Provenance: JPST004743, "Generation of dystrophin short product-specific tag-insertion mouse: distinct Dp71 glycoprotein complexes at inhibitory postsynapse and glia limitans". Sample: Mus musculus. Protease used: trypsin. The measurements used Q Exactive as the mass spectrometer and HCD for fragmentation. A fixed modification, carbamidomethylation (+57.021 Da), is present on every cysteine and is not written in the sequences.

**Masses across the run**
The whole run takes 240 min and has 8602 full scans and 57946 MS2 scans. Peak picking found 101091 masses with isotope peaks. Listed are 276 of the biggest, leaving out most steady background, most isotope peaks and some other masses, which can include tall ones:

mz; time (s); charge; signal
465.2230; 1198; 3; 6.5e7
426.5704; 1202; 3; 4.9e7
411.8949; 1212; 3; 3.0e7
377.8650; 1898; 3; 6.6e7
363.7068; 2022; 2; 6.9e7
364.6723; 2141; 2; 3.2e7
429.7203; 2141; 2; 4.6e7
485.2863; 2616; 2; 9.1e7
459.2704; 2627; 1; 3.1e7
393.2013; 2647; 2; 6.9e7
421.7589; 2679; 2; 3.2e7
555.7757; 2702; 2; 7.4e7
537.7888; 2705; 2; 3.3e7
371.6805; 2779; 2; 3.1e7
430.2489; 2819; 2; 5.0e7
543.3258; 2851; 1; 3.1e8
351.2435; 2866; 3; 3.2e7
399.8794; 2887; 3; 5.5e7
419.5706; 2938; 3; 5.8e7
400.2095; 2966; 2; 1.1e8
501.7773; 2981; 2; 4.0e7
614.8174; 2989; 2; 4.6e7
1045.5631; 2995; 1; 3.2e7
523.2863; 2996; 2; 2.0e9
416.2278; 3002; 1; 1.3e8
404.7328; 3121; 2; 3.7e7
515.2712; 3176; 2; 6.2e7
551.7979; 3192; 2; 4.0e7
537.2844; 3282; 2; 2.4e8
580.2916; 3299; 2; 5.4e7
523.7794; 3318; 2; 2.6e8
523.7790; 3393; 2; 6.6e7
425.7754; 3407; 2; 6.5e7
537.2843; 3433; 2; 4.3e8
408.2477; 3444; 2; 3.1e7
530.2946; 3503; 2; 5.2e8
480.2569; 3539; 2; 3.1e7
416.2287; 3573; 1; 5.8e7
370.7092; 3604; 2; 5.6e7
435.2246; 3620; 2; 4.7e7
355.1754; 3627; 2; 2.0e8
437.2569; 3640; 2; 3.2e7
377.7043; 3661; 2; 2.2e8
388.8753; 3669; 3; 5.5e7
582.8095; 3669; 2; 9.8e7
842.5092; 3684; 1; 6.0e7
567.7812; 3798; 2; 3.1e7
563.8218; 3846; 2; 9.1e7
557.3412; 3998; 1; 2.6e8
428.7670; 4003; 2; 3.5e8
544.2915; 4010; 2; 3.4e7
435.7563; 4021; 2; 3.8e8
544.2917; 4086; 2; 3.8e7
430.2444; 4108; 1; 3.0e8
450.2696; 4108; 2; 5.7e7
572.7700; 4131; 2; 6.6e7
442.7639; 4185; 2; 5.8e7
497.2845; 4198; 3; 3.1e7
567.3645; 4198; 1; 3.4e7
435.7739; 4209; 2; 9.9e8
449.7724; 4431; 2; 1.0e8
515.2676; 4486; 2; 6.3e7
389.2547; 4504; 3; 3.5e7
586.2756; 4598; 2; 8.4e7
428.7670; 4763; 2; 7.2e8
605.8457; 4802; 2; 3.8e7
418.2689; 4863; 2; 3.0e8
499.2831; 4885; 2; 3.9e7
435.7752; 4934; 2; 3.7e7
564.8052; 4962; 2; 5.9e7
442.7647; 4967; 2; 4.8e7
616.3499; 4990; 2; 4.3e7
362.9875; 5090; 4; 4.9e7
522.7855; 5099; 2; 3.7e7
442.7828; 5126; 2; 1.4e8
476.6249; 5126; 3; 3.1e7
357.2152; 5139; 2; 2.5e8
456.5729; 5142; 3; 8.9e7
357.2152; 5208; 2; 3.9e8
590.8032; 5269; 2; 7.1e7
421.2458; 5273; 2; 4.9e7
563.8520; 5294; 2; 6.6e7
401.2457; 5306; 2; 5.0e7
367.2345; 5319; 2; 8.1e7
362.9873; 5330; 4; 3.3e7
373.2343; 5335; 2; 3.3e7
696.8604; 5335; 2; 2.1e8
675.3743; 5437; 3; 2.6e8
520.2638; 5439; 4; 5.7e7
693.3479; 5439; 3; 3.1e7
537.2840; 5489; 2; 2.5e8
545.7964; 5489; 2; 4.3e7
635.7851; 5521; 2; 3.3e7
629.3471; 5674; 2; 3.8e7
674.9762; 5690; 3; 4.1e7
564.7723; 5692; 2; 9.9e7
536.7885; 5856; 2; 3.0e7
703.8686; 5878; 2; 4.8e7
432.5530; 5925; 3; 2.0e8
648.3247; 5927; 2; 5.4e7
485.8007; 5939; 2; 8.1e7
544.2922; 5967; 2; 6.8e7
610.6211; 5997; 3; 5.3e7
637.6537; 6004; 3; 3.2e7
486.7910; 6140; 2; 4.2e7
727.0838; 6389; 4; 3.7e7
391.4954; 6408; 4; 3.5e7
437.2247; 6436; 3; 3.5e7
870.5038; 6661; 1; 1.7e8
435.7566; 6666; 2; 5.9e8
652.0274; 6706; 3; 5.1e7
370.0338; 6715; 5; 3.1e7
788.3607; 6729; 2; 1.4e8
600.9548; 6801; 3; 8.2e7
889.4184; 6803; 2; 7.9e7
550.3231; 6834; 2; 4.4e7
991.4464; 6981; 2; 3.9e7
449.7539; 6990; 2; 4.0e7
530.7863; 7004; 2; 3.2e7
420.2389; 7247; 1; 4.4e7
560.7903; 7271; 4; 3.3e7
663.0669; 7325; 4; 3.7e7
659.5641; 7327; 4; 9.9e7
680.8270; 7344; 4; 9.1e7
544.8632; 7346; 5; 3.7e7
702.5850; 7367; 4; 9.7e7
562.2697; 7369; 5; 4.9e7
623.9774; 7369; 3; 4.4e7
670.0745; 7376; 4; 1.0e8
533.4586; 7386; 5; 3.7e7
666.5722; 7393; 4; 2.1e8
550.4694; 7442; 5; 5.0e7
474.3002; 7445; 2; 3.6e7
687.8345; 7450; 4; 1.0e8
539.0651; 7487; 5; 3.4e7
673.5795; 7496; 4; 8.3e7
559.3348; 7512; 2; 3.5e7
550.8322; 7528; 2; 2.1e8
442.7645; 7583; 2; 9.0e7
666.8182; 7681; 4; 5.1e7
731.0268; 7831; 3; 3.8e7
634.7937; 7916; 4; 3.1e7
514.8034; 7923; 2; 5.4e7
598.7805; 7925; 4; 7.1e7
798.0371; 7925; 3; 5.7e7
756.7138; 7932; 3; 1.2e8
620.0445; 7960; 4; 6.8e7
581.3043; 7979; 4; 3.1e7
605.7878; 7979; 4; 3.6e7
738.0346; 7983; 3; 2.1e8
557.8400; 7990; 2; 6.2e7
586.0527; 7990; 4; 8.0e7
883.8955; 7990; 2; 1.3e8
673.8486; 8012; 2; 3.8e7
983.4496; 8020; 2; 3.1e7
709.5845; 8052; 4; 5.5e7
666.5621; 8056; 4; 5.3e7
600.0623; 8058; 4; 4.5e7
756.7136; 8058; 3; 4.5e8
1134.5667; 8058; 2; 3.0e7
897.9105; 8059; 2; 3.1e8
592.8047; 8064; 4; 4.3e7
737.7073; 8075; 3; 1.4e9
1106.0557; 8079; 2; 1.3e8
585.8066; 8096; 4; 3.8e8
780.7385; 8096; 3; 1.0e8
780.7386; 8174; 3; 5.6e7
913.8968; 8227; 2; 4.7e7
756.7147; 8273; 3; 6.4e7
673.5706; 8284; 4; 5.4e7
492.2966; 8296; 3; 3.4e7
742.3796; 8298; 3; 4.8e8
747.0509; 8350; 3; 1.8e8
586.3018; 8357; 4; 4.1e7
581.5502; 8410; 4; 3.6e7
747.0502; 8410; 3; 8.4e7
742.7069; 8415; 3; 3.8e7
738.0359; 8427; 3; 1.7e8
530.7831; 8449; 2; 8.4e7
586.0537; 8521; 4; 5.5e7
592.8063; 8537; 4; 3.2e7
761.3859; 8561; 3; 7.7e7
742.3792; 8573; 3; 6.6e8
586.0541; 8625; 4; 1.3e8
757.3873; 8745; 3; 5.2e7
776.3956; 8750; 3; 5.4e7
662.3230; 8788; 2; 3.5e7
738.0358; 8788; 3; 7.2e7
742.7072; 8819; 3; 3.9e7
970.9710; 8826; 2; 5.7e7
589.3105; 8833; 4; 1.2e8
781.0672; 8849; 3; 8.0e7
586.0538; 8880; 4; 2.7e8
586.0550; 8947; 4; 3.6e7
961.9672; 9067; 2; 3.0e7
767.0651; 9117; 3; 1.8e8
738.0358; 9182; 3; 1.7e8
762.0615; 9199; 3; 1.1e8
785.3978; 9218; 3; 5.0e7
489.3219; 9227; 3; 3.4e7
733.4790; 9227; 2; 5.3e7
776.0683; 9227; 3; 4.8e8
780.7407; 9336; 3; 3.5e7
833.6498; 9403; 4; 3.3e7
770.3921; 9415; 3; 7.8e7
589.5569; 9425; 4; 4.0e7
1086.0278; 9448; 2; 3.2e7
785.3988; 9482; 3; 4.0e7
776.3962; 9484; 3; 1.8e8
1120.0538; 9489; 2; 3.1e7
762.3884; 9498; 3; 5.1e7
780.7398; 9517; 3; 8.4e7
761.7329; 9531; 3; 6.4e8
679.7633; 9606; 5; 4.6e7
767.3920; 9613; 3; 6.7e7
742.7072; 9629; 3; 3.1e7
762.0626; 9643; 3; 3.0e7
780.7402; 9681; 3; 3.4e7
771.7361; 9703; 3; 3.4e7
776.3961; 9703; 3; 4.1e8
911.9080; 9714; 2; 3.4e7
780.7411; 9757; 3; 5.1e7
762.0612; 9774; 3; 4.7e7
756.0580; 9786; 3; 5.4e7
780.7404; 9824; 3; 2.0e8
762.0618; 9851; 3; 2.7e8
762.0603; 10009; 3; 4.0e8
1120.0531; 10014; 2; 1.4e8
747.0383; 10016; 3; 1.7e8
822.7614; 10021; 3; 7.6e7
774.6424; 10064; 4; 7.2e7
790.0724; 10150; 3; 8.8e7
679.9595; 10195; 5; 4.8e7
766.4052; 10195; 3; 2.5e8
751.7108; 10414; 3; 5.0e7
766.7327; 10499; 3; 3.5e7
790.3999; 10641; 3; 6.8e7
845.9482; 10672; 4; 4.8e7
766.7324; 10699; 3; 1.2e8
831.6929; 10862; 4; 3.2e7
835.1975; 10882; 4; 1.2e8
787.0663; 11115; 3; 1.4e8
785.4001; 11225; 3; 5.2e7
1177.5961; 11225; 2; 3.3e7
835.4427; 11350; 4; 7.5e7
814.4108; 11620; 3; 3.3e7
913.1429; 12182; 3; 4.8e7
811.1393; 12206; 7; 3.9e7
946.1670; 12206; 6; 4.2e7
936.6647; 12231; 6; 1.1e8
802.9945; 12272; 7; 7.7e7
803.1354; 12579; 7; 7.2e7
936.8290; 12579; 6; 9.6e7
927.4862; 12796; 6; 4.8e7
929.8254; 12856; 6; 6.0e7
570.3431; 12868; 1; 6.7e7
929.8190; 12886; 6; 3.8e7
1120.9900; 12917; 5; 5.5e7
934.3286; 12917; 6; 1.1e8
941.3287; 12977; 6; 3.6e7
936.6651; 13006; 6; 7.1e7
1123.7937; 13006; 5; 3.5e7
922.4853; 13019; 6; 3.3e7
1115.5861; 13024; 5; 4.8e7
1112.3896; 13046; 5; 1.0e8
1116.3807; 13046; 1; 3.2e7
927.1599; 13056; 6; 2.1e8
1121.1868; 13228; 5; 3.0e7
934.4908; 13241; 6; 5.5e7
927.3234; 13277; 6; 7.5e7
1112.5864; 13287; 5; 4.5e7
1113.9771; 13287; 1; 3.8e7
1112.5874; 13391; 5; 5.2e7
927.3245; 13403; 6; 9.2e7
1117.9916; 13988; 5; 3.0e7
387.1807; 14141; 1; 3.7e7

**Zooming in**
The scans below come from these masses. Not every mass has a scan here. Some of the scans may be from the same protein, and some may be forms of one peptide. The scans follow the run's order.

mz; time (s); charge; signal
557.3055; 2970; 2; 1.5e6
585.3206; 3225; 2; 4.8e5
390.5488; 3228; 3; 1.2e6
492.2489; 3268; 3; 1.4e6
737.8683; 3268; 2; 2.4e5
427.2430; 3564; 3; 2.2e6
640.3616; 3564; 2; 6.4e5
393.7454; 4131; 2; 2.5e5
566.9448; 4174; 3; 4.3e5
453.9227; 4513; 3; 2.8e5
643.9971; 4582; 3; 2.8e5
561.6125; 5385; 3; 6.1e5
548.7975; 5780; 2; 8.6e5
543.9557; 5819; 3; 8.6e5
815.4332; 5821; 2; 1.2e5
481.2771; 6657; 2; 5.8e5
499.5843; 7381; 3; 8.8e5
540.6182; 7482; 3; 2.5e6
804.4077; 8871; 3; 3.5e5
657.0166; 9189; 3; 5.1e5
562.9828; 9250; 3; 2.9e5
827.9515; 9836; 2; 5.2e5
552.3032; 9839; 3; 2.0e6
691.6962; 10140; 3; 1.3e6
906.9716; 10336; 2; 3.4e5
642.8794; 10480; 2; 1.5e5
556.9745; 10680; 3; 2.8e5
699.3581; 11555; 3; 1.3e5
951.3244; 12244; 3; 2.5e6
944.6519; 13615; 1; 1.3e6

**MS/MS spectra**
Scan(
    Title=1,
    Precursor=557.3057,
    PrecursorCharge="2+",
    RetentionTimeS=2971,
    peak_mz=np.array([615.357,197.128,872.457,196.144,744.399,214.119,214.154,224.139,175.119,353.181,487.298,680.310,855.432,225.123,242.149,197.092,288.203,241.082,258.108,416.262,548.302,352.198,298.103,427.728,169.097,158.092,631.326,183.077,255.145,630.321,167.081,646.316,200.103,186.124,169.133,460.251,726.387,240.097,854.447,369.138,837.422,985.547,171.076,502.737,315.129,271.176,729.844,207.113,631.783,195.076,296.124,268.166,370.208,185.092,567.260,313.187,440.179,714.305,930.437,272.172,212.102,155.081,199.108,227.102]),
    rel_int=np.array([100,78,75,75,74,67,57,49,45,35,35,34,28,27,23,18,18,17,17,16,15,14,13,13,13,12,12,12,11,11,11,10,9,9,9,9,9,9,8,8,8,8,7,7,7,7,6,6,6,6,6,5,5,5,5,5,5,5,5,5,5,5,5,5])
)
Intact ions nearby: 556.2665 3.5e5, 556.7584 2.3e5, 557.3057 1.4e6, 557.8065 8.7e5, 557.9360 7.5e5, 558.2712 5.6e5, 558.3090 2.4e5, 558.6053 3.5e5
Fragment ions: 175.119 -> y1 +R; 288.203 -> y2 +L; 416.262 -> y3 +Q; 487.298 -> y4 +A; 615.357 -> y6 +GA; 744.399 -> y7 +E; 872.457 -> y8 +Q; 985.547 -> y9 +L; 242.149 -> b2 +QL; 370.208 -> b3 +Q; 158.092 -> y1-NH3; 271.176 -> y2-NH3; 726.387 -> y7-H2O; 854.447 -> y8-H2O; 855.432 -> y8-NH3; 427.728 -> y8-H2O 2+; 224.139 -> b2-H2O; 225.123 -> b2-NH3; 352.198 -> b3-H2O; 353.181 -> b3-NH3; 214.154 -> a2; 548.302 -> precursor-H2O 2+; 200.103 -> internal AQ; 240.097 -> internal QE-H2O; 258.108 -> internal QE; 313.187 -> internal AQL; 315.129 -> internal QEG
Likeliest peptide: QLQEGAAQLR (prob. 99%)
Protein: Spectrin beta chain (Sptbn4, E9PX29)

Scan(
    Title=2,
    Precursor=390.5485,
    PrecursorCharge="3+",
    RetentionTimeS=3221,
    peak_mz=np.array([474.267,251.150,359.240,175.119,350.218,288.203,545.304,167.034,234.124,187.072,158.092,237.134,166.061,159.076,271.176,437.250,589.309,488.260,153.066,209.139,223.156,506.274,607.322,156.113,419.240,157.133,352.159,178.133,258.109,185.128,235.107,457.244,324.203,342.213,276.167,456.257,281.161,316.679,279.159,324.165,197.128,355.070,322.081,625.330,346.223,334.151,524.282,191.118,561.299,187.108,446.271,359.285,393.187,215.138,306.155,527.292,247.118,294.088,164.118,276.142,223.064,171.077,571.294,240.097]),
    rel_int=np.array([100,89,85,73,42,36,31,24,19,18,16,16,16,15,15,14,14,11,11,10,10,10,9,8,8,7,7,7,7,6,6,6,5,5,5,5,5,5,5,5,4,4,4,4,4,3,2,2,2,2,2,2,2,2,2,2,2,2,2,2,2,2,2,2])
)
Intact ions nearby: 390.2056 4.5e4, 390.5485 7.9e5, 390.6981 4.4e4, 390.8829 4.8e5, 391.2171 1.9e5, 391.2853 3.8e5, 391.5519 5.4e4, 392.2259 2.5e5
Fragment ions: 175.119 -> y1 +R; 288.203 -> y2 +L; 359.240 -> y3 +A; 474.267 -> y4 +D; 545.304 -> y5 +A; 251.150 -> b2 +LH; 350.218 -> b3 +V; 437.250 -> b4 +S; 524.282 -> b5 +S; 625.330 -> b6 +T; 158.092 -> y1-NH3; 271.176 -> y2-NH3; 342.213 -> y3-NH3; 456.257 -> y4-H2O; 457.244 -> y4-NH3; 527.292 -> y5-H2O; 419.240 -> b4-H2O; 506.274 -> b5-H2O; 607.322 -> b6-H2O; 223.156 -> a2; 157.133 -> internal AL-CO; 159.076 -> internal AD-CO; 185.128 -> internal AL; 187.072 -> internal AD; 187.108 -> internal VS; 209.139 -> internal HV-CO; 237.134 -> internal HV; 258.109 -> internal ADA; 306.155 -> internal HVS-H2O; 324.165 -> internal HVS
Likeliest peptide: LHVSSTADALR (prob. 99%)
Protein: Spectrin beta chain (Sptbn4, E9PX29)

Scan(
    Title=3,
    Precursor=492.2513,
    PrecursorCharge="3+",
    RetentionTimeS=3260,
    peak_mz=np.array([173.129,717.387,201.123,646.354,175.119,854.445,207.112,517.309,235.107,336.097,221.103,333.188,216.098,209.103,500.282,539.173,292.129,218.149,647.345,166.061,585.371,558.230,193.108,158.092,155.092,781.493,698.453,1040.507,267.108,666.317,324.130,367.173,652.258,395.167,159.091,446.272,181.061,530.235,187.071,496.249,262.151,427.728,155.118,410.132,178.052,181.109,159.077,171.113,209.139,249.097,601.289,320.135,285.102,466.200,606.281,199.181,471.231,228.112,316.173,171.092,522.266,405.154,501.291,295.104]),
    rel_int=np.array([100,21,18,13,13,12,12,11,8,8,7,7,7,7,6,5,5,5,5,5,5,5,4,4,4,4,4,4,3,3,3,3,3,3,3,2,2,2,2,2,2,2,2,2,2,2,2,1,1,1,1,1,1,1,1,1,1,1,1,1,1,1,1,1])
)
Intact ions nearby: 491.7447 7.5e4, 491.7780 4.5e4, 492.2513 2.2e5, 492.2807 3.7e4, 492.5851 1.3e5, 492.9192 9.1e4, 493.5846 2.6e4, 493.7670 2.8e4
Fragment ions: 175.119 -> y1 +R; 262.151 -> y2 +S; 333.188 -> y3 +A; 446.272 -> y4 +I; 517.309 -> y5 +A; 646.354 -> y6 +E; 717.387 -> y7 +A; 854.445 -> y8 +H; 427.728 -> y8 2+; 1040.507 -> y10 +GE; 201.123 -> b2 +TV; 158.092 -> y1-NH3; 500.282 -> y5-NH3; 173.129 -> a2; 159.077 -> internal AS; 181.109 -> internal HA-CO; 187.071 -> internal GE; 207.112 -> internal YA-CO; 209.103 -> internal HA; 235.107 -> internal YA; 249.097 -> internal EH-H2O; 267.108 -> internal EH; 292.129 -> internal YAG; 324.130 -> internal GEH; 395.167 -> internal AGEH
Likeliest peptide: TVYAGEHAEAIASR (prob. 99%)
Protein: Spectrin beta chain (Sptbn4, E9PX29)

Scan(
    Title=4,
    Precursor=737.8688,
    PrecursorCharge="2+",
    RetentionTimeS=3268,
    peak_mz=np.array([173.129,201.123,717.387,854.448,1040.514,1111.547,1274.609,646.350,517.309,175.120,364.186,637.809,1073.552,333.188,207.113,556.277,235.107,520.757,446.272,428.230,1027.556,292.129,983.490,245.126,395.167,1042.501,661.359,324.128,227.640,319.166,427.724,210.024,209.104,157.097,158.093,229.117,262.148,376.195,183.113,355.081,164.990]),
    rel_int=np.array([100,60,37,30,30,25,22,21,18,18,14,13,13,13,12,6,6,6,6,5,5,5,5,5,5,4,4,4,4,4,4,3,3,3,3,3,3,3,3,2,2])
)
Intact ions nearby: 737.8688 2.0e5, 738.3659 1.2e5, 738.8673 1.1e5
The same neutral mass as scan 3, in a different charge state and at about the same time. Shared peaks include that scan's y3, y4, y5, y6, y7, y8, y8 2+ and y10.
Fragment ions: 175.120 -> y1 +R; 262.148 -> y2 +S; 333.188 -> y3 +A; 446.272 -> y4 +I; 517.309 -> y5 +A; 646.350 -> y6 +E; 717.387 -> y7 +A; 854.448 -> y8 +H; 427.724 -> y8 2+; 983.490 -> y9 +E; 1040.514 -> y10 +G; 520.757 -> y10 2+; 1111.547 -> y11 +A; 556.277 -> y11 2+; 1274.609 -> y12 +Y; 637.809 -> y12 2+; 201.123 -> b2 +TV; 364.186 -> b3 +Y; 158.093 -> y1-NH3; 245.126 -> y2-NH3; 183.113 -> b2-H2O; 173.129 -> a2; 207.113 -> internal YA-CO; 209.104 -> internal HA; 235.107 -> internal YA; 292.129 -> internal YAG; 324.128 -> internal GEH; 395.167 -> internal AGEH
Likeliest peptide: TVYAGEHAEAIASR (prob. 99%)
Protein: Spectrin beta chain (Sptbn4, E9PX29)

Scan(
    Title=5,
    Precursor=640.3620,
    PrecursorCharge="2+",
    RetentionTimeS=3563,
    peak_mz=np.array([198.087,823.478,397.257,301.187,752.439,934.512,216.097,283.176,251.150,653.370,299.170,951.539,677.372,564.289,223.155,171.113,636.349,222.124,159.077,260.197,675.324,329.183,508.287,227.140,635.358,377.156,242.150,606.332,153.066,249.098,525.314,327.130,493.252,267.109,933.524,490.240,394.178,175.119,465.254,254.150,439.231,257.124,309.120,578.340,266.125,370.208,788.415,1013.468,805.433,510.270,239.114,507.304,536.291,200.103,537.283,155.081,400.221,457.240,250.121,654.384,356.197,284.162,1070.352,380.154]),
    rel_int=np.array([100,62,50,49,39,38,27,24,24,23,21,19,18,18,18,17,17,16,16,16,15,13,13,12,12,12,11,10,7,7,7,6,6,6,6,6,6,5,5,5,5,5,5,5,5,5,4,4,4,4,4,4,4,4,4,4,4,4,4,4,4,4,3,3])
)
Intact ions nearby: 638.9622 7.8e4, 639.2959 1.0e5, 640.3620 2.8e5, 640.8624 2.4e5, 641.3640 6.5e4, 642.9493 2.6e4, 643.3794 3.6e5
Fragment ions: 260.197 -> y2 +IK; 397.257 -> y3 +H; 525.314 -> y4 +Q; 653.370 -> y5 +Q; 752.439 -> y6 +V; 823.478 -> y7 +A; 951.539 -> y8 +Q; 159.077 -> b2 +GT; 216.097 -> b3 +G; 329.183 -> b4 +L; 457.240 -> b5 +Q; 507.304 -> y4-H2O; 508.287 -> y4-NH3; 636.349 -> y5-NH3; 934.512 -> y8-NH3; 198.087 -> b3-H2O; 439.231 -> b5-H2O; 510.270 -> b6-H2O; 301.187 -> a4; 171.113 -> internal GL; 200.103 -> internal QA; 223.155 -> internal HI-CO; 242.150 -> internal LQ; 251.150 -> internal HI; 257.124 -> internal QQ; 266.125 -> internal QH; 299.170 -> internal GLQ; 370.208 -> internal GLQA; 400.221 -> internal TGLQ; 493.252 -> internal VQQH
Likeliest peptide: GTGLQAVQQHIK (prob. 99%)
Protein: Spectrin beta chain (Sptbn4, E9PX29)

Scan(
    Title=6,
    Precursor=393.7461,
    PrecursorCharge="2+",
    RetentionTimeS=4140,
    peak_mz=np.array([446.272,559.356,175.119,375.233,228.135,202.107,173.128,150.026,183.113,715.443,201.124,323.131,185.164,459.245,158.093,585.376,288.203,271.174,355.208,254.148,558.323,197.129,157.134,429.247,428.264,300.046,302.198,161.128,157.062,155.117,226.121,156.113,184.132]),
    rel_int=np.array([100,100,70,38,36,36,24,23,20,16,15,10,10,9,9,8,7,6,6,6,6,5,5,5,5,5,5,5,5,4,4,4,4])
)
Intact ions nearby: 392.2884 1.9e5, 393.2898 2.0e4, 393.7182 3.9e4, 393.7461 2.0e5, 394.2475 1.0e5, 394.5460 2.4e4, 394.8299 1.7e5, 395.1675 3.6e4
Fragment ions: 175.119 -> y1 +R; 288.203 -> y2 +L; 375.233 -> y3 +S; 446.272 -> y4 +A; 559.356 -> y5 +L; 715.443 -> y7 +GV; 228.135 -> b3 +AGV; 158.093 -> y1-NH3; 271.174 -> y2-NH3; 428.264 -> y4-H2O; 429.247 -> y4-NH3; 173.128 -> internal SL-CO; 183.113 -> internal SL-H2O; 201.124 -> internal SL
Likeliest peptide: AGVLASLR (prob. 99%)
Protein: Spectrin beta chain (Sptbn4, E9PX29)

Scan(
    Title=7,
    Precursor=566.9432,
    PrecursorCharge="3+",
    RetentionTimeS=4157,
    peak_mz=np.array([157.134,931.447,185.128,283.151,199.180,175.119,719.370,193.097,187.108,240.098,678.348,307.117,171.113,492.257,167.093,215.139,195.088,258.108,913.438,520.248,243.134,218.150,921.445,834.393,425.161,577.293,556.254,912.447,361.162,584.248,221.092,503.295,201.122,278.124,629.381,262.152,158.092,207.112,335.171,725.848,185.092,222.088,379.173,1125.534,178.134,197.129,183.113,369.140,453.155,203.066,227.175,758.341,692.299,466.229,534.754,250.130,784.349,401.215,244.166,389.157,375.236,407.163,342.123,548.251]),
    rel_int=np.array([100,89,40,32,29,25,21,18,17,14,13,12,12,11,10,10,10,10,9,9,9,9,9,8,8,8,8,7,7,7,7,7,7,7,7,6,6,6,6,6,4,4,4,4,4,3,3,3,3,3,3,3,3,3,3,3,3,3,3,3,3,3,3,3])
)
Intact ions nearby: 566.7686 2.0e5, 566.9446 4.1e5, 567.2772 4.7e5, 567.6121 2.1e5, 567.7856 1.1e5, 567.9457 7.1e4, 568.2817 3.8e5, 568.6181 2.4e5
Fragment ions: 175.119 -> y1 +R; 262.152 -> y2 +S; 375.236 -> y3 +I; 503.295 -> y4 +Q; 719.370 -> y6 +SE; 834.393 -> y7 +D; 931.447 -> y8 +P; 466.229 -> y8 2+; 534.754 -> y9 2+ +H; 1125.534 -> y10 +G; 185.128 -> b2 +AL; 158.092 -> y1-NH3; 913.438 -> y8-H2O; 692.299 -> y12-H2O 2+; 157.134 -> a2; 167.093 -> internal GH-CO; 183.113 -> internal IS-H2O; 195.088 -> internal GH; 199.180 -> internal LL-CO; 201.122 -> internal IS; 203.066 -> internal DS; 215.139 -> internal LE-CO; 227.175 -> internal LL; 240.098 -> internal EQ-H2O; 243.134 -> internal LE; 258.108 -> internal EQ; 342.123 -> internal M[+15.9949]GH
Likeliest peptide: ALLEM[+15.9949]GHPDSEQISR (prob. 99%)
Protein: Spectrin beta chain (Sptbn4, E9PX29)
Looks chimeric with: GYSFTTTAER (2+), giving 221.092 -> b2; 577.293 -> y5; 678.348 -> y6; 758.341 -> b7; 912.447 -> y8

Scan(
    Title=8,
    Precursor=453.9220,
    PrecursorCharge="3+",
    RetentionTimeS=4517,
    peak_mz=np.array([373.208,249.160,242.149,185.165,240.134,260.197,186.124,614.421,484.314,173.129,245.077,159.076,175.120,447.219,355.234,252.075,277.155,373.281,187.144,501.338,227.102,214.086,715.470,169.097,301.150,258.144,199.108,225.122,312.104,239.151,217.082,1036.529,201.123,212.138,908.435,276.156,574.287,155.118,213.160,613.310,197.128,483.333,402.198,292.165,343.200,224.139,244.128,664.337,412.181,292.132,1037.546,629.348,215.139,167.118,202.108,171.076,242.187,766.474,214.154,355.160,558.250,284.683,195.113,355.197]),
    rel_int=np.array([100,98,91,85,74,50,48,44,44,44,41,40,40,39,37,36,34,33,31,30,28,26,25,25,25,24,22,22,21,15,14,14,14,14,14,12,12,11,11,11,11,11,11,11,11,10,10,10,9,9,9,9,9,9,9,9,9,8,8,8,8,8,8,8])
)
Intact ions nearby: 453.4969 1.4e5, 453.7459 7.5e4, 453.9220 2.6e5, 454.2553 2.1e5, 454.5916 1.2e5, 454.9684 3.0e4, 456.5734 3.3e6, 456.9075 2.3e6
Fragment ions: 260.197 -> y2 +LK; 373.281 -> y3 +L; 187.144 -> y3 2+; 501.338 -> y4 +Q; 614.421 -> y5 +L; 715.470 -> y6 +T; 186.124 -> b2 +GK; 301.150 -> b3 +D; 558.250 -> b5 +EQ; 242.187 -> y2-H2O; 484.314 -> y4-NH3; 169.097 -> b2-NH3; 412.181 -> b4-H2O; 355.234 -> internal LQL
Likeliest peptide: GKDEQSTLQLLK (prob. 99%)
Protein: Spectrin beta chain (Sptbn4, E9PX29)
Looks chimeric with: GTVLYLQKDEYKPEK (4+), giving 159.076 -> b2; 258.144 -> b3; 276.156 -> y2; 373.208 -> y3; 908.435 -> y7; 1036.529 -> y8

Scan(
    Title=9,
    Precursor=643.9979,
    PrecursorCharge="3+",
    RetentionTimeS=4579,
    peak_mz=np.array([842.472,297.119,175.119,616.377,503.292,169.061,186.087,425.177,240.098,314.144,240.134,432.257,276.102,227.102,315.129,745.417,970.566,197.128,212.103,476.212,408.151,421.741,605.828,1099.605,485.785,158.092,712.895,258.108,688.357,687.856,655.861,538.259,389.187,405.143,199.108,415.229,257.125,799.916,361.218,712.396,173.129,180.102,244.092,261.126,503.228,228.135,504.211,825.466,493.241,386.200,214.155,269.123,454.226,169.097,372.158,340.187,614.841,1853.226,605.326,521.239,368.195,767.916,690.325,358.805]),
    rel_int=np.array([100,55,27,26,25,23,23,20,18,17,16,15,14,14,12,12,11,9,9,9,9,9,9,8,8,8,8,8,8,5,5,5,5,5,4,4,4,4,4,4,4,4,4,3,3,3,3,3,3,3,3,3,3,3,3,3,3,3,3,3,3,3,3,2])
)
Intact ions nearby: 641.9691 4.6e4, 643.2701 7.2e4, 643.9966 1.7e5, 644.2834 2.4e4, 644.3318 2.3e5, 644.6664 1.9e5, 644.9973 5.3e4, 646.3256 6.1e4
Fragment ions: 175.119 -> y1 +R; 361.218 -> y3 +SV; 432.257 -> y4 +A; 503.292 -> y5 +A; 616.377 -> y6 +L; 745.417 -> y7 +E; 842.472 -> y8 +P; 421.741 -> y8 2+; 970.566 -> y9 +K; 485.785 -> y9 2+; 1099.605 -> y10 +E; 687.856 -> y12 2+ +M[+15.9949]Q; 315.129 -> b3 +EGQ; 158.092 -> y1-NH3; 415.229 -> y4-NH3; 605.326 -> y11-H2O 2+; 605.828 -> y11-NH3 2+; 799.916 -> y14-NH3 2+; 169.061 -> b2-H2O; 297.119 -> b3-H2O; 425.177 -> b4-H2O; 538.259 -> b5-H2O; 186.087 -> internal GQ; 199.108 -> internal PE-CO; 227.102 -> internal PE; 240.098 -> internal QE-H2O; 257.125 -> internal QQ; 258.108 -> internal QE; 261.126 -> internal LM[+15.9949]; 276.102 -> internal M[+15.9949]Q; 314.144 -> internal GQQ; 340.187 -> internal PEL; 368.195 -> internal QEK-H2O; 386.200 -> internal QEK; 389.187 -> internal QLM[+15.9949]; 405.143 -> internal M[+15.9949]QE; 688.357 -> y12 2+ 13C
Likeliest peptide: EGQQLM[+15.9949]QEKPELAASVR (prob. 99%)
Protein: Spectrin beta chain (Sptbn4, E9PX29)

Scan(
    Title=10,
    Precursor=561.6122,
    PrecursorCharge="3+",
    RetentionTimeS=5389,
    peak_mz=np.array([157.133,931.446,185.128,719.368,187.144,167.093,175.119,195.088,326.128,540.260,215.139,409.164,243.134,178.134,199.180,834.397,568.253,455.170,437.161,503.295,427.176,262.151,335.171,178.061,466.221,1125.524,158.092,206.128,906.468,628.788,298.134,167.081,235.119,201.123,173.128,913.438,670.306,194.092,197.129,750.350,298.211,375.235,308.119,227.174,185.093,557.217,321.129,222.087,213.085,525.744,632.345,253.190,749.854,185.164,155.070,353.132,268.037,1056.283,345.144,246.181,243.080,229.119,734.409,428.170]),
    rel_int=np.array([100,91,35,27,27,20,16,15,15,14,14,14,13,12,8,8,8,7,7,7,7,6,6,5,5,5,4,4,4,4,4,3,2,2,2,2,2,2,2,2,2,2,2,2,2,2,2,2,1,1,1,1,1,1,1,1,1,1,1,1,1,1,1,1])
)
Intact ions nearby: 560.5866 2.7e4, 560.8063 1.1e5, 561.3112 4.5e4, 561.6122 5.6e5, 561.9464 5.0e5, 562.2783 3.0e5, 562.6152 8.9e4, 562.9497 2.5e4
Relative to scan 7, this peptide measures about 15.99 Da lighter. Shared peaks include scan 7's y2, y3, y4, y6, y7, y8, y8 2+ and y10.
Fragment ions: 175.119 -> y1 +R; 262.151 -> y2 +S; 375.235 -> y3 +I; 503.295 -> y4 +Q; 719.368 -> y6 +SE; 834.397 -> y7 +D; 931.446 -> y8 +P; 466.221 -> y8 2+; 1125.524 -> y10 +GH; 628.788 -> y11 2+ +M; 749.854 -> y13 2+ +LE; 185.128 -> b2 +AL; 298.211 -> b3 +L; 158.092 -> y1-NH3; 913.438 -> y8-H2O; 157.133 -> a2; 167.093 -> internal GH-CO; 173.128 -> internal IS-CO; 185.093 -> internal PD-CO; 195.088 -> internal GH; 199.180 -> internal LL-CO; 201.123 -> internal IS; 213.085 -> internal PD; 215.139 -> internal LE-CO; 227.174 -> internal LL; 235.119 -> internal HP; 243.134 -> internal LE; 326.128 -> internal MGH; 455.170 -> internal EMGH; 557.217 -> internal PDSEQ; 670.306 -> internal PDSEQI; 750.350 -> y13 2+ 13C
Likeliest peptide: ALLEMGHPDSEQISR (prob. 99%)
Protein: Spectrin beta chain (Sptbn4, E9PX29)

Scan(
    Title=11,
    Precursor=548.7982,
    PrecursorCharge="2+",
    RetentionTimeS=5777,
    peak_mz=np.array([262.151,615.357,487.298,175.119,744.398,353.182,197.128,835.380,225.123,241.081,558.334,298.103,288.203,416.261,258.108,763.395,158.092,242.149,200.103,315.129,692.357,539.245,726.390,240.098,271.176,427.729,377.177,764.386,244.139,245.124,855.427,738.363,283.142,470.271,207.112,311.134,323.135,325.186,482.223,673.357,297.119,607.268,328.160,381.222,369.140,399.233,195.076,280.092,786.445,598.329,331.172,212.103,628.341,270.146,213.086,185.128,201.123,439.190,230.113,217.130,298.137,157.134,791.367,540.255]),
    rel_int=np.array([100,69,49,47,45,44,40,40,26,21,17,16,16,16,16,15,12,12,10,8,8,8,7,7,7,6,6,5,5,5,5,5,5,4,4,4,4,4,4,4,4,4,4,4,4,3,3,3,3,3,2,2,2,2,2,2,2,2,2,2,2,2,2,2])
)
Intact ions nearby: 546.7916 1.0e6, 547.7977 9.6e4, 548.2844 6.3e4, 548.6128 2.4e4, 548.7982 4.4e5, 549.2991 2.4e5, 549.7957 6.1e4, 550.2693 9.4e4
Against scan 1, the neutral mass is about 17.02 Da lighter. The peaks in common include scan 1's y1, y2, y3, y4, y6 and y7.
Fragment ions: 175.119 -> y1 +R; 288.203 -> y2 +L; 416.261 -> y3 +Q; 487.298 -> y4 +A; 558.334 -> y5 +A; 615.357 -> y6 +G; 744.398 -> y7 +E; 225.123 -> b2 +[-17.0265]-QL; 353.182 -> b3 +Q; 482.223 -> b4 +E; 539.245 -> b5 +G; 158.092 -> y1-NH3; 271.176 -> y2-NH3; 399.233 -> y3-NH3; 470.271 -> y4-NH3; 598.329 -> y6-NH3; 726.390 -> y7-H2O; 855.427 -> y8-NH3; 427.729 -> y8-H2O 2+; 207.112 -> b2-H2O; 791.367 -> b8-H2O; 197.128 -> a2; 325.186 -> a3; 200.103 -> internal AQ; 230.113 -> internal QE-CO; 240.098 -> internal QE-H2O; 242.149 -> internal LQ; 258.108 -> internal QE; 297.119 -> internal QEG-H2O; 315.129 -> internal QEG; 328.160 -> internal GAAQ
Likeliest peptide: [-17.0265]-QLQEGAAQLR (prob. 90%)
Protein: Spectrin beta chain (Sptbn4, E9PX29)

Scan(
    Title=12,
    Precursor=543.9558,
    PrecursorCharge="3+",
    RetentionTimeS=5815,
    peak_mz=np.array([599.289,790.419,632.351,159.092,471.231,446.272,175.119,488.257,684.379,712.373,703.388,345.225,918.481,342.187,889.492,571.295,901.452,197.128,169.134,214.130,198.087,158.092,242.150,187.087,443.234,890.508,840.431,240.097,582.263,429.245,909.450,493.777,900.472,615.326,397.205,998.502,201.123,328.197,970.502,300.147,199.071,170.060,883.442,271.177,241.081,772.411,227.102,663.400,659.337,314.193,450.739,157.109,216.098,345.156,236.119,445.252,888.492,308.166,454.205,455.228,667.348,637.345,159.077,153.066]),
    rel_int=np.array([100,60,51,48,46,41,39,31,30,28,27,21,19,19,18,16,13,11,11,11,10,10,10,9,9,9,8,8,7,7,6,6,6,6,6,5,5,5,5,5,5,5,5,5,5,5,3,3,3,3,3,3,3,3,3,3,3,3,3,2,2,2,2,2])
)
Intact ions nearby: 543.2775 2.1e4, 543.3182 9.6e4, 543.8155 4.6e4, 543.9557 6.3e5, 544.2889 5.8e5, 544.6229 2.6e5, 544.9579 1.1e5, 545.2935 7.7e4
Fragment ions: 175.119 -> y1 +R; 345.225 -> y3 +GL; 446.272 -> y4 +T; 632.351 -> y5 +W; 703.388 -> y6 +A; 790.419 -> y7 +S; 918.481 -> y8 +Q; 214.130 -> b2 +RG; 342.187 -> b3 +Q; 471.231 -> b4 +E; 236.119 -> b4 2+; 599.289 -> b5 +Q; 300.147 -> b5 2+; 712.373 -> b6 +L; 840.431 -> b7 +Q; 998.502 -> b9 +SA; 157.109 -> y1-H2O; 158.092 -> y1-NH3; 271.177 -> y2-NH3; 328.197 -> y3-NH3; 429.245 -> y4-NH3; 615.326 -> y5-NH3; 308.166 -> y5-NH3 2+; 772.411 -> y7-H2O; 900.472 -> y8-H2O; 901.452 -> y8-NH3; 450.739 -> y8-H2O 2+; 454.205 -> b4-NH3; 582.263 -> b5-NH3; 909.450 -> b8-H2O; 455.228 -> b8-H2O 2+; 314.193 -> a3; 443.234 -> a4; 571.295 -> a5; 684.379 -> a6; 970.502 -> a9; 159.077 -> internal SA; 198.087 -> internal QS-H2O; 216.098 -> internal QS; 242.150 -> internal QL; 345.156 -> internal SAW; 159.092 -> immonium W
Likeliest peptide: RGQEQLQSAWTGLR (prob. 99%)
Protein: Spectrin beta chain (Sptbn4, E9PX29)

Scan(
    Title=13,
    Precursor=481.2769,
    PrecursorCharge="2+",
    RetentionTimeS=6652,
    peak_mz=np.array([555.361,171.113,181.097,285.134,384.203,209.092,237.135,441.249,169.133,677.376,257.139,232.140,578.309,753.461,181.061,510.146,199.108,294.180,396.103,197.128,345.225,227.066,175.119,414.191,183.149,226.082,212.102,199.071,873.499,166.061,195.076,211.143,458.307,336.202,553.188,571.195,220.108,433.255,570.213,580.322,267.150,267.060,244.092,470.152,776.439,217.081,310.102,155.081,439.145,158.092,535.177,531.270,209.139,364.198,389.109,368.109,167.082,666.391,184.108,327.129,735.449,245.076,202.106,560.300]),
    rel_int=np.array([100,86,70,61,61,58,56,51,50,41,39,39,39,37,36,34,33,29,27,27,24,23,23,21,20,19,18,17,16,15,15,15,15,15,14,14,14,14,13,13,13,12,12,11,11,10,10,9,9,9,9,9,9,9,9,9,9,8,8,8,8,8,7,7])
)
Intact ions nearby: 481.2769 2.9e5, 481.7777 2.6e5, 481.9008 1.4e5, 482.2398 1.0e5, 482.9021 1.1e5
Fragment ions: 175.119 -> y1 +R; 232.140 -> y2 +G; 345.225 -> y3 +L; 458.307 -> y4 +L; 555.361 -> y5 +P; 753.461 -> y7 +PT; 209.092 -> b2 +[-17.0265]-QP; 158.092 -> y1-NH3; 735.449 -> y7-H2O; 181.097 -> a2
Likeliest peptide: [-17.0265]-QPPTPLLGR (prob. 99%)
Protein: Spectrin beta chain (Sptbn4, E9PX29)

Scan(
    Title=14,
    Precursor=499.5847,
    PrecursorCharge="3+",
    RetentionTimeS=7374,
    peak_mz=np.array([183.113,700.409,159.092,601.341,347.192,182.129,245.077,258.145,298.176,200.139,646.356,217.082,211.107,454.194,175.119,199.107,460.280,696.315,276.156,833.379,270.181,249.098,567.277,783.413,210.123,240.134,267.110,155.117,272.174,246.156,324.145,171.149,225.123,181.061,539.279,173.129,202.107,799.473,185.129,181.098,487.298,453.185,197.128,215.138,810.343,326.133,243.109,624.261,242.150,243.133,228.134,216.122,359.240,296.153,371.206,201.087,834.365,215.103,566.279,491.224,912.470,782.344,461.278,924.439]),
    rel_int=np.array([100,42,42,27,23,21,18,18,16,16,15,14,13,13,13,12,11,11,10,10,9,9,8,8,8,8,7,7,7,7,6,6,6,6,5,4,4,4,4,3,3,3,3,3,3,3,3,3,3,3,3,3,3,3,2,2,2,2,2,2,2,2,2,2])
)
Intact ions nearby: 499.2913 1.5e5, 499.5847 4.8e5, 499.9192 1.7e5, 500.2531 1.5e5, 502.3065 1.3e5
Fragment ions: 276.156 -> y2 +EK; 347.192 -> y3 +A; 460.280 -> y4 +I; 646.356 -> y5 +W; 783.413 -> y6 +H; 228.134 -> b2 +QV; 258.145 -> y2-H2O; 210.123 -> b2-H2O; 211.107 -> b2-NH3; 326.133 -> b3-NH3; 454.194 -> b4-H2O; 567.277 -> b5-H2O; 696.315 -> b6-H2O; 833.379 -> b7-H2O; 834.365 -> b7-NH3; 200.139 -> a2; 371.206 -> internal WIA; 453.185 -> internal EHW; 159.092 -> immonium W
Likeliest peptide: QVDELEHWIAEK (prob. 99%)
Protein: Spectrin beta chain (Sptbn4, E9PX29)

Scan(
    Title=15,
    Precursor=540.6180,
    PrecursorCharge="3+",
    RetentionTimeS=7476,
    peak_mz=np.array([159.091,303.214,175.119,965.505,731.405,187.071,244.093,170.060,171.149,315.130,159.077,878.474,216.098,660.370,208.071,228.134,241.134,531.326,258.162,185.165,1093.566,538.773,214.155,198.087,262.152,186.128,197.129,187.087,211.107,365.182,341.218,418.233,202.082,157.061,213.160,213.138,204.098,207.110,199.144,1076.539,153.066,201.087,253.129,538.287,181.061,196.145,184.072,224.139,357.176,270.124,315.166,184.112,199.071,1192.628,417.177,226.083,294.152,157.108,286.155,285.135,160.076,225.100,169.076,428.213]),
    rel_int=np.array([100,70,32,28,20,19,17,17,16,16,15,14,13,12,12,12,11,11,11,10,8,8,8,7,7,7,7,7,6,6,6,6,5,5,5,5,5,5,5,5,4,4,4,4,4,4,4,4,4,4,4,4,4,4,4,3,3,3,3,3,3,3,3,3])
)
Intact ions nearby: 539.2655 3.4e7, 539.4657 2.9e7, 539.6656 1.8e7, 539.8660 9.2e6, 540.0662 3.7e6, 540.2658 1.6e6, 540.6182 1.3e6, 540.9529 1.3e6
Fragment ions: 175.119 -> y1 +R; 303.214 -> y2 +K; 531.326 -> y4 +LD; 660.370 -> y5 +E; 731.405 -> y6 +A; 878.474 -> y7 +F; 965.505 -> y8 +S; 1093.566 -> y9 +Q; 1192.628 -> y10 +V; 187.071 -> b2 +AD; 315.130 -> b3 +Q; 428.213 -> b4 +L; 157.108 -> y1-H2O; 1076.539 -> y9-NH3; 538.773 -> y9-NH3 2+; 159.077 -> a2; 185.165 -> internal LV-CO; 198.087 -> internal QS-H2O; 201.087 -> internal AE; 213.160 -> internal LV; 216.098 -> internal QS; 228.134 -> internal VQ; 244.093 -> internal DQ; 315.166 -> internal VQS; 341.218 -> internal QLV; 357.176 -> internal DQL
Likeliest peptide: ADQLVQSFAELDKR (prob. 99%)
Protein: Spectrin beta chain (Sptbn4, E9PX29)

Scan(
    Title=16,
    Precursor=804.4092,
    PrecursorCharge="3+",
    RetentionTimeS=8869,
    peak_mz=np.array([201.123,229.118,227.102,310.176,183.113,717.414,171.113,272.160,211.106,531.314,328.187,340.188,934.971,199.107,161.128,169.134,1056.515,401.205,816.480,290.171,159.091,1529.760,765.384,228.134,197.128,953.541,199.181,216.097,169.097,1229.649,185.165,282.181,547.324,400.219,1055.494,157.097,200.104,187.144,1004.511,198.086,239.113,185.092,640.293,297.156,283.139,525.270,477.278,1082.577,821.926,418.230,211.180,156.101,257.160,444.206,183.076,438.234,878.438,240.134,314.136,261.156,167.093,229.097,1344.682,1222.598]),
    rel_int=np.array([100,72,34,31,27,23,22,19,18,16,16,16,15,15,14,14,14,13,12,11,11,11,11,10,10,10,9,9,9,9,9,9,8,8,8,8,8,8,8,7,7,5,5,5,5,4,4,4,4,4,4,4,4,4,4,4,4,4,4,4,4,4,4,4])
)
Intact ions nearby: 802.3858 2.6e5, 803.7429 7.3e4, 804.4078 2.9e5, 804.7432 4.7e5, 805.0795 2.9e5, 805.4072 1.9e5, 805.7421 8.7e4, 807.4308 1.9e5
Fragment ions: 290.171 -> y2 +E[+14.0157]K; 418.230 -> y3 +Q; 531.314 -> y4 +L; 717.414 -> y6 +SV; 816.480 -> y7 +V; 953.541 -> y8 +H; 477.278 -> y8 2+; 1082.577 -> y9 +E; 1229.649 -> y10 +F; 1344.682 -> y11 +D; 1529.760 -> y13 +GQ; 765.384 -> y13 2+; 821.926 -> y14 2+ +L; 934.971 -> y16 2+ +PE; 229.118 -> b2 +EV; 328.187 -> b3 +V; 272.160 -> y2-H2O; 400.219 -> y3-H2O; 401.205 -> y3-NH3; 211.106 -> b2-H2O; 310.176 -> b3-H2O; 438.234 -> b5-H2O; 525.270 -> b6-H2O; 201.123 -> a2; 157.097 -> internal SP-CO; 171.113 -> internal VA; 185.092 -> internal SP; 198.086 -> internal AGS-H2O; 199.107 -> internal PE-CO; 216.097 -> internal AGS; 227.102 -> internal PE; 228.134 -> internal VAG; 314.136 -> internal SPE; 340.188 -> internal PEL; 640.293 -> internal PELGQD
Likeliest peptide: EVVAGSPELGQDFEHVSVLQE[+14.0157]K (prob. 60%); EVVAGSPELGQDFEHVSVLQEK[+14.0157] (prob. 30%)
The doubt is over which residue is modified.
Protein: Spectrin beta chain (Sptbn4, E9PX29)

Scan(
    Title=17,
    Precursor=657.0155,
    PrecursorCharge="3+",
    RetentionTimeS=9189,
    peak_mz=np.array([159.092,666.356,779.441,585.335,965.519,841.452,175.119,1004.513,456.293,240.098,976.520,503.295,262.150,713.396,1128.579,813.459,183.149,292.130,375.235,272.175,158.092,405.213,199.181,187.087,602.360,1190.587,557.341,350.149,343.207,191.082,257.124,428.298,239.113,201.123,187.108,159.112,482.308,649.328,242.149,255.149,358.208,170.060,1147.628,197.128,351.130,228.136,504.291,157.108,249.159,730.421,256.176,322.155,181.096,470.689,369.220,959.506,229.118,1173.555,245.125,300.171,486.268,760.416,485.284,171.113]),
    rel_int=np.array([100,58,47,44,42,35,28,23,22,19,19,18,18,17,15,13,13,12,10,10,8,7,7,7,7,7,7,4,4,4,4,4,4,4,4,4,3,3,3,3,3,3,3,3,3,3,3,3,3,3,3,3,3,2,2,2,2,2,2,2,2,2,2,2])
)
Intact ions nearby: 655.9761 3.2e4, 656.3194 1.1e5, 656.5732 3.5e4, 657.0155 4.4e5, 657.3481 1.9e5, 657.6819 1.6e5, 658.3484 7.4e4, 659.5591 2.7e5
Fragment ions: 175.119 -> y1 +R; 262.150 -> y2 +S; 375.235 -> y3 +L; 503.295 -> y4 +Q; 666.356 -> y5 +Y; 779.441 -> y6 +L; 965.519 -> y7 +W; 1128.579 -> y8 +Y; 256.176 -> b2 +RV; 343.207 -> b3 +S; 456.293 -> b4 +L; 585.335 -> b5 +E; 713.396 -> b6 +Q; 841.452 -> b7 +Q; 1004.513 -> b8 +Y; 1190.587 -> b9 +W; 157.108 -> y1-H2O; 158.092 -> y1-NH3; 245.125 -> y2-NH3; 358.208 -> y3-NH3; 485.284 -> y4-H2O; 486.268 -> y4-NH3; 649.328 -> y5-NH3; 428.298 -> a4; 557.341 -> a5; 813.459 -> a7; 976.520 -> a8; 159.112 -> internal VS-CO; 187.108 -> internal VS; 201.123 -> internal SL; 242.149 -> internal QL; 257.124 -> internal QQ; 272.175 -> internal WL-CO; 292.130 -> internal QY; 300.171 -> internal WL; 322.155 -> internal YW-CO; 350.149 -> internal YW; 405.213 -> internal LYQ; 159.092 -> immonium W
Likeliest peptide: RVSLEQQYWLYQLSR (prob. 99%)
Protein: Spectrin beta chain (Sptbn4, E9PX29)

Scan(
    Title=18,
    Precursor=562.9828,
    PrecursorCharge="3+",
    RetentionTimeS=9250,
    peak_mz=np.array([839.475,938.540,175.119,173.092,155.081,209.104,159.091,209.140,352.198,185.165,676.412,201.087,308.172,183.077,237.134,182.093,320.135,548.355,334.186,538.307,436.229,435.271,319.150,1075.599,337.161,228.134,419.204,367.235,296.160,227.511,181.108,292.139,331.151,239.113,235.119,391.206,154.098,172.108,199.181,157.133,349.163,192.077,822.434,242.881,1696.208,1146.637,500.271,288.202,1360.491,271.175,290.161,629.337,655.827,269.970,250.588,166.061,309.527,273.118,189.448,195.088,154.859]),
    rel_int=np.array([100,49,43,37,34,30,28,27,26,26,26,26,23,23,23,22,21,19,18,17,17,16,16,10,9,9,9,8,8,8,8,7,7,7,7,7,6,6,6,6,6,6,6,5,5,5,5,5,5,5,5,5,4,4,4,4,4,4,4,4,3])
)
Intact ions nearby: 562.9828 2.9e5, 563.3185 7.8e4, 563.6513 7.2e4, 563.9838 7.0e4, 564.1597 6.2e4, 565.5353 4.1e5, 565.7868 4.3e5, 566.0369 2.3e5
Fragment ions: 175.119 -> y1 +R; 288.202 -> y2 +L; 435.271 -> y3 +F; 548.355 -> y4 +L; 676.412 -> y5 +Q; 839.475 -> y6 +Y; 938.540 -> y7 +V; 1075.599 -> y8 +H; 538.307 -> y8 2+; 1146.637 -> y9 +A; 201.087 -> b2 +EA; 271.175 -> y2-NH3; 629.337 -> y10-NH3 2+; 183.077 -> b2-H2O; 296.160 -> b3-H2O; 173.092 -> a2; 181.108 -> internal AH-CO; 209.104 -> internal AH; 209.140 -> internal HV-CO; 228.134 -> internal VQ; 237.134 -> internal HV; 308.172 -> internal AHV; 337.161 -> internal QAH; 436.229 -> internal VQAH
Likeliest peptide: EALVQAHVYQLFLR (prob. 99%)
Protein: Spectrin beta chain (Sptbn4, E9PX29)

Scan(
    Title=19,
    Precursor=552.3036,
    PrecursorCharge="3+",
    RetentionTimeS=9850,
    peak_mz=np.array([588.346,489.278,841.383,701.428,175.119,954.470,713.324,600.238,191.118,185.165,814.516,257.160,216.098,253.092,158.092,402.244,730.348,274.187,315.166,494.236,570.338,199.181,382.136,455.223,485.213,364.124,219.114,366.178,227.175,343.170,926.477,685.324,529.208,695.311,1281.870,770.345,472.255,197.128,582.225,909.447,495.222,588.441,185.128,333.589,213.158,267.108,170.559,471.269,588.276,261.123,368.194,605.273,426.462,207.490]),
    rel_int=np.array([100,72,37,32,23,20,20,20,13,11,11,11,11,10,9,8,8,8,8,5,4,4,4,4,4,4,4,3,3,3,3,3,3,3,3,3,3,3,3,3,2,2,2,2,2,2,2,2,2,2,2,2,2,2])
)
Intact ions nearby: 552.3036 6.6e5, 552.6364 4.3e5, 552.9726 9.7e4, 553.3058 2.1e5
Fragment ions: 175.119 -> y1 +R; 274.187 -> y2 +V; 402.244 -> y3 +Q; 489.278 -> y4 +S; 588.346 -> y5 +V; 701.428 -> y6 +L; 814.516 -> y7 +L; 219.114 -> b2 +AF; 485.213 -> b4 +EH; 600.238 -> b5 +D; 713.324 -> b6 +L; 841.383 -> b7 +Q; 954.470 -> b8 +L; 158.092 -> y1-NH3; 257.160 -> y2-NH3; 471.269 -> y4-H2O; 472.255 -> y4-NH3; 570.338 -> y5-H2O; 582.225 -> b5-H2O; 695.311 -> b6-H2O; 191.118 -> a2; 926.477 -> a8; 185.165 -> internal LV-CO; 199.181 -> internal LL-CO; 213.158 -> internal LV; 216.098 -> internal SQ; 227.175 -> internal LL; 253.092 -> internal HD; 267.108 -> internal EH; 315.166 -> internal VSQ; 364.124 -> internal EHD-H2O; 366.178 -> internal HDL; 382.136 -> internal EHD; 494.236 -> internal HDLQ; 495.222 -> internal EHDL
Likeliest peptide: AFEHDLQLLVSQVR (prob. 99%)
Protein: Spectrin beta chain (Sptbn4, E9PX29)

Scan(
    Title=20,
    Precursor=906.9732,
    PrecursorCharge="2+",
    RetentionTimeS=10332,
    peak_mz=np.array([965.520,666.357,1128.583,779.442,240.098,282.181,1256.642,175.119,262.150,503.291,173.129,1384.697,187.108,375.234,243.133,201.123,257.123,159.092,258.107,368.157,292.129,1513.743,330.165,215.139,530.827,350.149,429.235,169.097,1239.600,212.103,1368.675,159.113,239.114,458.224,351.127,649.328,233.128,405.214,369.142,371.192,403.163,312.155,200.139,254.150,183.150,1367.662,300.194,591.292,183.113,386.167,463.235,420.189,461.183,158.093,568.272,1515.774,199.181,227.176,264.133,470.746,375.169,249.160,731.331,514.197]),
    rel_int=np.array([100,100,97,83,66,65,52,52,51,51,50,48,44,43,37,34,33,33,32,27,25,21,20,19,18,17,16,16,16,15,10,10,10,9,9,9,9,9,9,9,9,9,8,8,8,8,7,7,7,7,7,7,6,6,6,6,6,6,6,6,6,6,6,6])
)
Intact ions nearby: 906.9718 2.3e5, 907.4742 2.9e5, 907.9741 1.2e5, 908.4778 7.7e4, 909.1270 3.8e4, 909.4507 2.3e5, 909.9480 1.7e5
Compared with scan 17, the neutral mass is about 156.09 Da lighter. The peaks in common include that scan's y1, y2, y3, y4, y5, y6, y7 and y8. Shifted by that mass: that scan's b3 to 187.108 (b2 here), b4 to 300.194 (b3 here), b5 to 429.235 (b4 here).
Fragment ions: 175.119 -> y1 +R; 262.150 -> y2 +S; 375.234 -> y3 +L; 503.291 -> y4 +Q; 666.357 -> y5 +Y; 779.442 -> y6 +L; 965.520 -> y7 +W; 1128.583 -> y8 +Y; 1256.642 -> y9 +Q; 1384.697 -> y10 +Q; 1513.743 -> y11 +E; 187.108 -> b2 +VS; 300.194 -> b3 +L; 429.235 -> b4 +E; 158.093 -> y1-NH3; 649.328 -> y5-NH3; 1367.662 -> y10-NH3; 169.097 -> b2-H2O; 282.181 -> b3-H2O; 159.113 -> a2; 173.129 -> internal SL-CO; 183.113 -> internal SL-H2O; 201.123 -> internal SL; 215.139 -> internal LE-CO; 240.098 -> internal EQ-H2O; 243.133 -> internal LE; 257.123 -> internal QQ; 258.107 -> internal EQ; 264.133 -> internal QY-CO; 292.129 -> internal QY; 312.155 -> internal SLE-H2O; 330.165 -> internal SLE; 350.149 -> internal YW; 368.157 -> internal EQQ-H2O; 371.192 -> internal LEQ; 386.167 -> internal EQQ; 405.214 -> internal LYQ; 420.189 -> internal QQY; 458.224 -> internal SLEQ; 463.235 -> internal YWL; 591.292 -> internal QYWL; 159.092 -> immonium W; 1368.675 -> y10-NH3 13C
Likeliest peptide: VSLEQQYWLYQLSR (prob. 99%)
Protein: Spectrin beta chain (Sptbn4, E9PX29)

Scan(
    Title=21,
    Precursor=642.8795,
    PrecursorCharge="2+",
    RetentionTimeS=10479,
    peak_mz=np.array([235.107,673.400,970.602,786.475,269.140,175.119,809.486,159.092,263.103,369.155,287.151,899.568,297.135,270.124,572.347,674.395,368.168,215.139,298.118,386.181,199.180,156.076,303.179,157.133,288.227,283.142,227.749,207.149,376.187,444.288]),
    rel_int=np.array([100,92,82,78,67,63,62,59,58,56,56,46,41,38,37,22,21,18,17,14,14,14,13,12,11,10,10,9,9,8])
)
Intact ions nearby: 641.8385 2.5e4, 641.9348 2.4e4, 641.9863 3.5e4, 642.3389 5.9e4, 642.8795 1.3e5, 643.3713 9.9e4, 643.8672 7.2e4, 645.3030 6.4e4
Fragment ions: 175.119 -> y1 +R; 303.179 -> y3 +GA; 572.347 -> y6 +GLV; 673.400 -> y7 +T; 786.475 -> y8 +L; 899.568 -> y9 +L; 970.602 -> y10 +A; 386.181 -> b3 +QWA; 297.135 -> b2-H2O; 298.118 -> b2-NH3; 368.168 -> b3-H2O; 369.155 -> b3-NH3; 287.151 -> a2; 215.139 -> internal LT; 159.092 -> immonium W
Likeliest peptide: QWALLTGLVGAR (prob. 99%)
Protein: Spectrin beta chain (Sptbn4, E9PX29)

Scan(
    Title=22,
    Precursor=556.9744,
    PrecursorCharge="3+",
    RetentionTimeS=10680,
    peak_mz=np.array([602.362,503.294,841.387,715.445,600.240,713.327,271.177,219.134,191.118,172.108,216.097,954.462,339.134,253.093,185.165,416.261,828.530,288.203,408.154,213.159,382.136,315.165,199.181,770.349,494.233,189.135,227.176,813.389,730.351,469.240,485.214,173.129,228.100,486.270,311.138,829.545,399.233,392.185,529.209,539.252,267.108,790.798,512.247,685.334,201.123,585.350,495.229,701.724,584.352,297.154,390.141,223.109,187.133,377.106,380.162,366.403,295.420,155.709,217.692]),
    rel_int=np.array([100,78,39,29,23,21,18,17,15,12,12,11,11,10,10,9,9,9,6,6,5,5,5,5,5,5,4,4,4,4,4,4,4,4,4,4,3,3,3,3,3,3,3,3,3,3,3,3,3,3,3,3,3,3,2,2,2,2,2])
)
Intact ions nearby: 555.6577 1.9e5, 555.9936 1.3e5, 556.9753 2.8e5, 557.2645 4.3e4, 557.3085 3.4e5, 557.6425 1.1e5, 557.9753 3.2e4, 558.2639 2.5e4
Compared with scan 19, this peptide measures about 14.01 Da heavier. The peaks in common include that scan's b4, b5, b6, b7 and b8. Shifted by that mass: that scan's y1 to 189.135, y2 to 288.203, y3 to 416.261, y4 to 503.294, y5 to 602.362.
Fragment ions: 189.135 -> y1 +R[+14.0157]; 288.203 -> y2 +V; 416.261 -> y3 +Q; 503.294 -> y4 +S; 602.362 -> y5 +V; 715.445 -> y6 +L; 828.530 -> y7 +L; 485.214 -> b4; 600.240 -> b5 +D; 713.327 -> b6 +L; 841.387 -> b7 +Q; 954.462 -> b8 +L; 172.108 -> y1-NH3; 271.177 -> y2-NH3; 399.233 -> y3-NH3; 486.270 -> y4-NH3; 584.352 -> y5-H2O; 191.118 -> a2; 685.334 -> a6; 813.389 -> a7; 185.165 -> internal LV-CO; 199.181 -> internal LL-CO; 213.159 -> internal LV; 216.097 -> internal SQ; 227.176 -> internal LL; 253.093 -> internal HD; 267.108 -> internal EH; 297.154 -> internal VSQ-H2O; 315.165 -> internal VSQ; 382.136 -> internal EHD; 494.233 -> internal HDLQ
Likeliest peptide: AFEHDLQLLVSQVR[+14.0157] (prob. 90%)
Protein: Spectrin beta chain (Sptbn4, E9PX29)

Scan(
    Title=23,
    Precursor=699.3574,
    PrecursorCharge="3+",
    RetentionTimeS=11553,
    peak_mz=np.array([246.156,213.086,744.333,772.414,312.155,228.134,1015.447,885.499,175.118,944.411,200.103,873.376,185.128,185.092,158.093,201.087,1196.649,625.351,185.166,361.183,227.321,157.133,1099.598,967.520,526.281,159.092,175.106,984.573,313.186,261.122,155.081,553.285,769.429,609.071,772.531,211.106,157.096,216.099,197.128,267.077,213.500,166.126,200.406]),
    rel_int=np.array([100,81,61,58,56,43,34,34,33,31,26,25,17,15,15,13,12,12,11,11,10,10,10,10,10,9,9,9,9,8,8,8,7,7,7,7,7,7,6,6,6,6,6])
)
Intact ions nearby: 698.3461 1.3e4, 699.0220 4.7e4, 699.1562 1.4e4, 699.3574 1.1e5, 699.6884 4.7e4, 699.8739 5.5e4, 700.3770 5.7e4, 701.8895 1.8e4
Fragment ions: 175.118 -> y1 +R; 246.156 -> y2 +A; 361.183 -> y3 +D; 744.333 -> y6 +GYY; 873.376 -> y7 +E; 944.411 -> y8 +A; 1015.447 -> y9 +A; 228.134 -> b2 +VQ; 967.520 -> b10; 158.093 -> y1-NH3; 211.106 -> b2-NH3; 157.096 -> internal GV; 157.133 -> internal LA-CO; 185.128 -> internal LA; 200.103 -> internal AQ; 201.087 -> internal AE; 313.186 -> internal LAQ
Likeliest peptide: VQGVAELAQALAAEGYYDAR selected as M+1 (prob. 90%)
Protein: Spectrin beta chain (Sptbn4, E9PX29)

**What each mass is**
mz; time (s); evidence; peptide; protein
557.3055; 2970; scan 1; QLQEGAAQLR; Sptbn4
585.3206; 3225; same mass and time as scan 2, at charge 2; LHVSSTADALR; Sptbn4
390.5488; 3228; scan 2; LHVSSTADALR; Sptbn4
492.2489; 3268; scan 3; TVYAGEHAEAIASR; Sptbn4
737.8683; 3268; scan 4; TVYAGEHAEAIASR; Sptbn4
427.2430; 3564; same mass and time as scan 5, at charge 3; GTGLQAVQQHIK; Sptbn4
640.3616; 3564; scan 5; GTGLQAVQQHIK; Sptbn4
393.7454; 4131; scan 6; AGVLASLR; Sptbn4
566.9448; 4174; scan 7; ALLEM[+15.9949]GHPDSEQISR; Sptbn4
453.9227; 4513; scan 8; GKDEQSTLQLLK; Sptbn4
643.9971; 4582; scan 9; EGQQLM[+15.9949]QEKPELAASVR; Sptbn4
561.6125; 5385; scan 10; ALLEMGHPDSEQISR; Sptbn4
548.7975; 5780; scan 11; [-17.0265]-QLQEGAAQLR; Sptbn4
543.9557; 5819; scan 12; RGQEQLQSAWTGLR; Sptbn4
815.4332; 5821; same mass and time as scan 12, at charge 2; RGQEQLQSAWTGLR; Sptbn4
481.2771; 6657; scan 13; [-17.0265]-QPPTPLLGR; Sptbn4
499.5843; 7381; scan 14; QVDELEHWIAEK; Sptbn4
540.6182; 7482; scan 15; ADQLVQSFAELDKR; Sptbn4
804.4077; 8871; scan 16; EVVAGSPELGQDFEHVSVLQE[+14.0157]K (site uncertain); Sptbn4
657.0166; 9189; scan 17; RVSLEQQYWLYQLSR; Sptbn4
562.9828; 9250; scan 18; EALVQAHVYQLFLR; Sptbn4
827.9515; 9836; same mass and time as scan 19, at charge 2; AFEHDLQLLVSQVR; Sptbn4
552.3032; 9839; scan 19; AFEHDLQLLVSQVR; Sptbn4
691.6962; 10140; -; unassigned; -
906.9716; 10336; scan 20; VSLEQQYWLYQLSR; Sptbn4
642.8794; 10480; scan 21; QWALLTGLVGAR; Sptbn4
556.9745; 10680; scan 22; AFEHDLQLLVSQVR[+14.0157]; Sptbn4
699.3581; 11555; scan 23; VQGVAELAQALAAEGYYDAR selected as M+1; Sptbn4
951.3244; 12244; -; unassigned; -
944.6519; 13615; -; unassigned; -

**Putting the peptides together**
- Scans 1, 2, 3, 4, 5, 6, 7, 8, 9, 10, 11, 12, 13, 14, 15, 16, 17, 18, 19, 20, 21, 22 and 23: 19 peptides of Spectrin beta chain (Sptbn4, E9PX29). These scans cover residues 486-505, 517-528, 1189-1202, 1362-1378, 1408-1421, 1540-1551, 1574-1581, 1590-1603, 1646-1657, 1682-1696, 1716-1764, 1875-1912, 1932-1942 and 2119-2127 of its 2561 residues.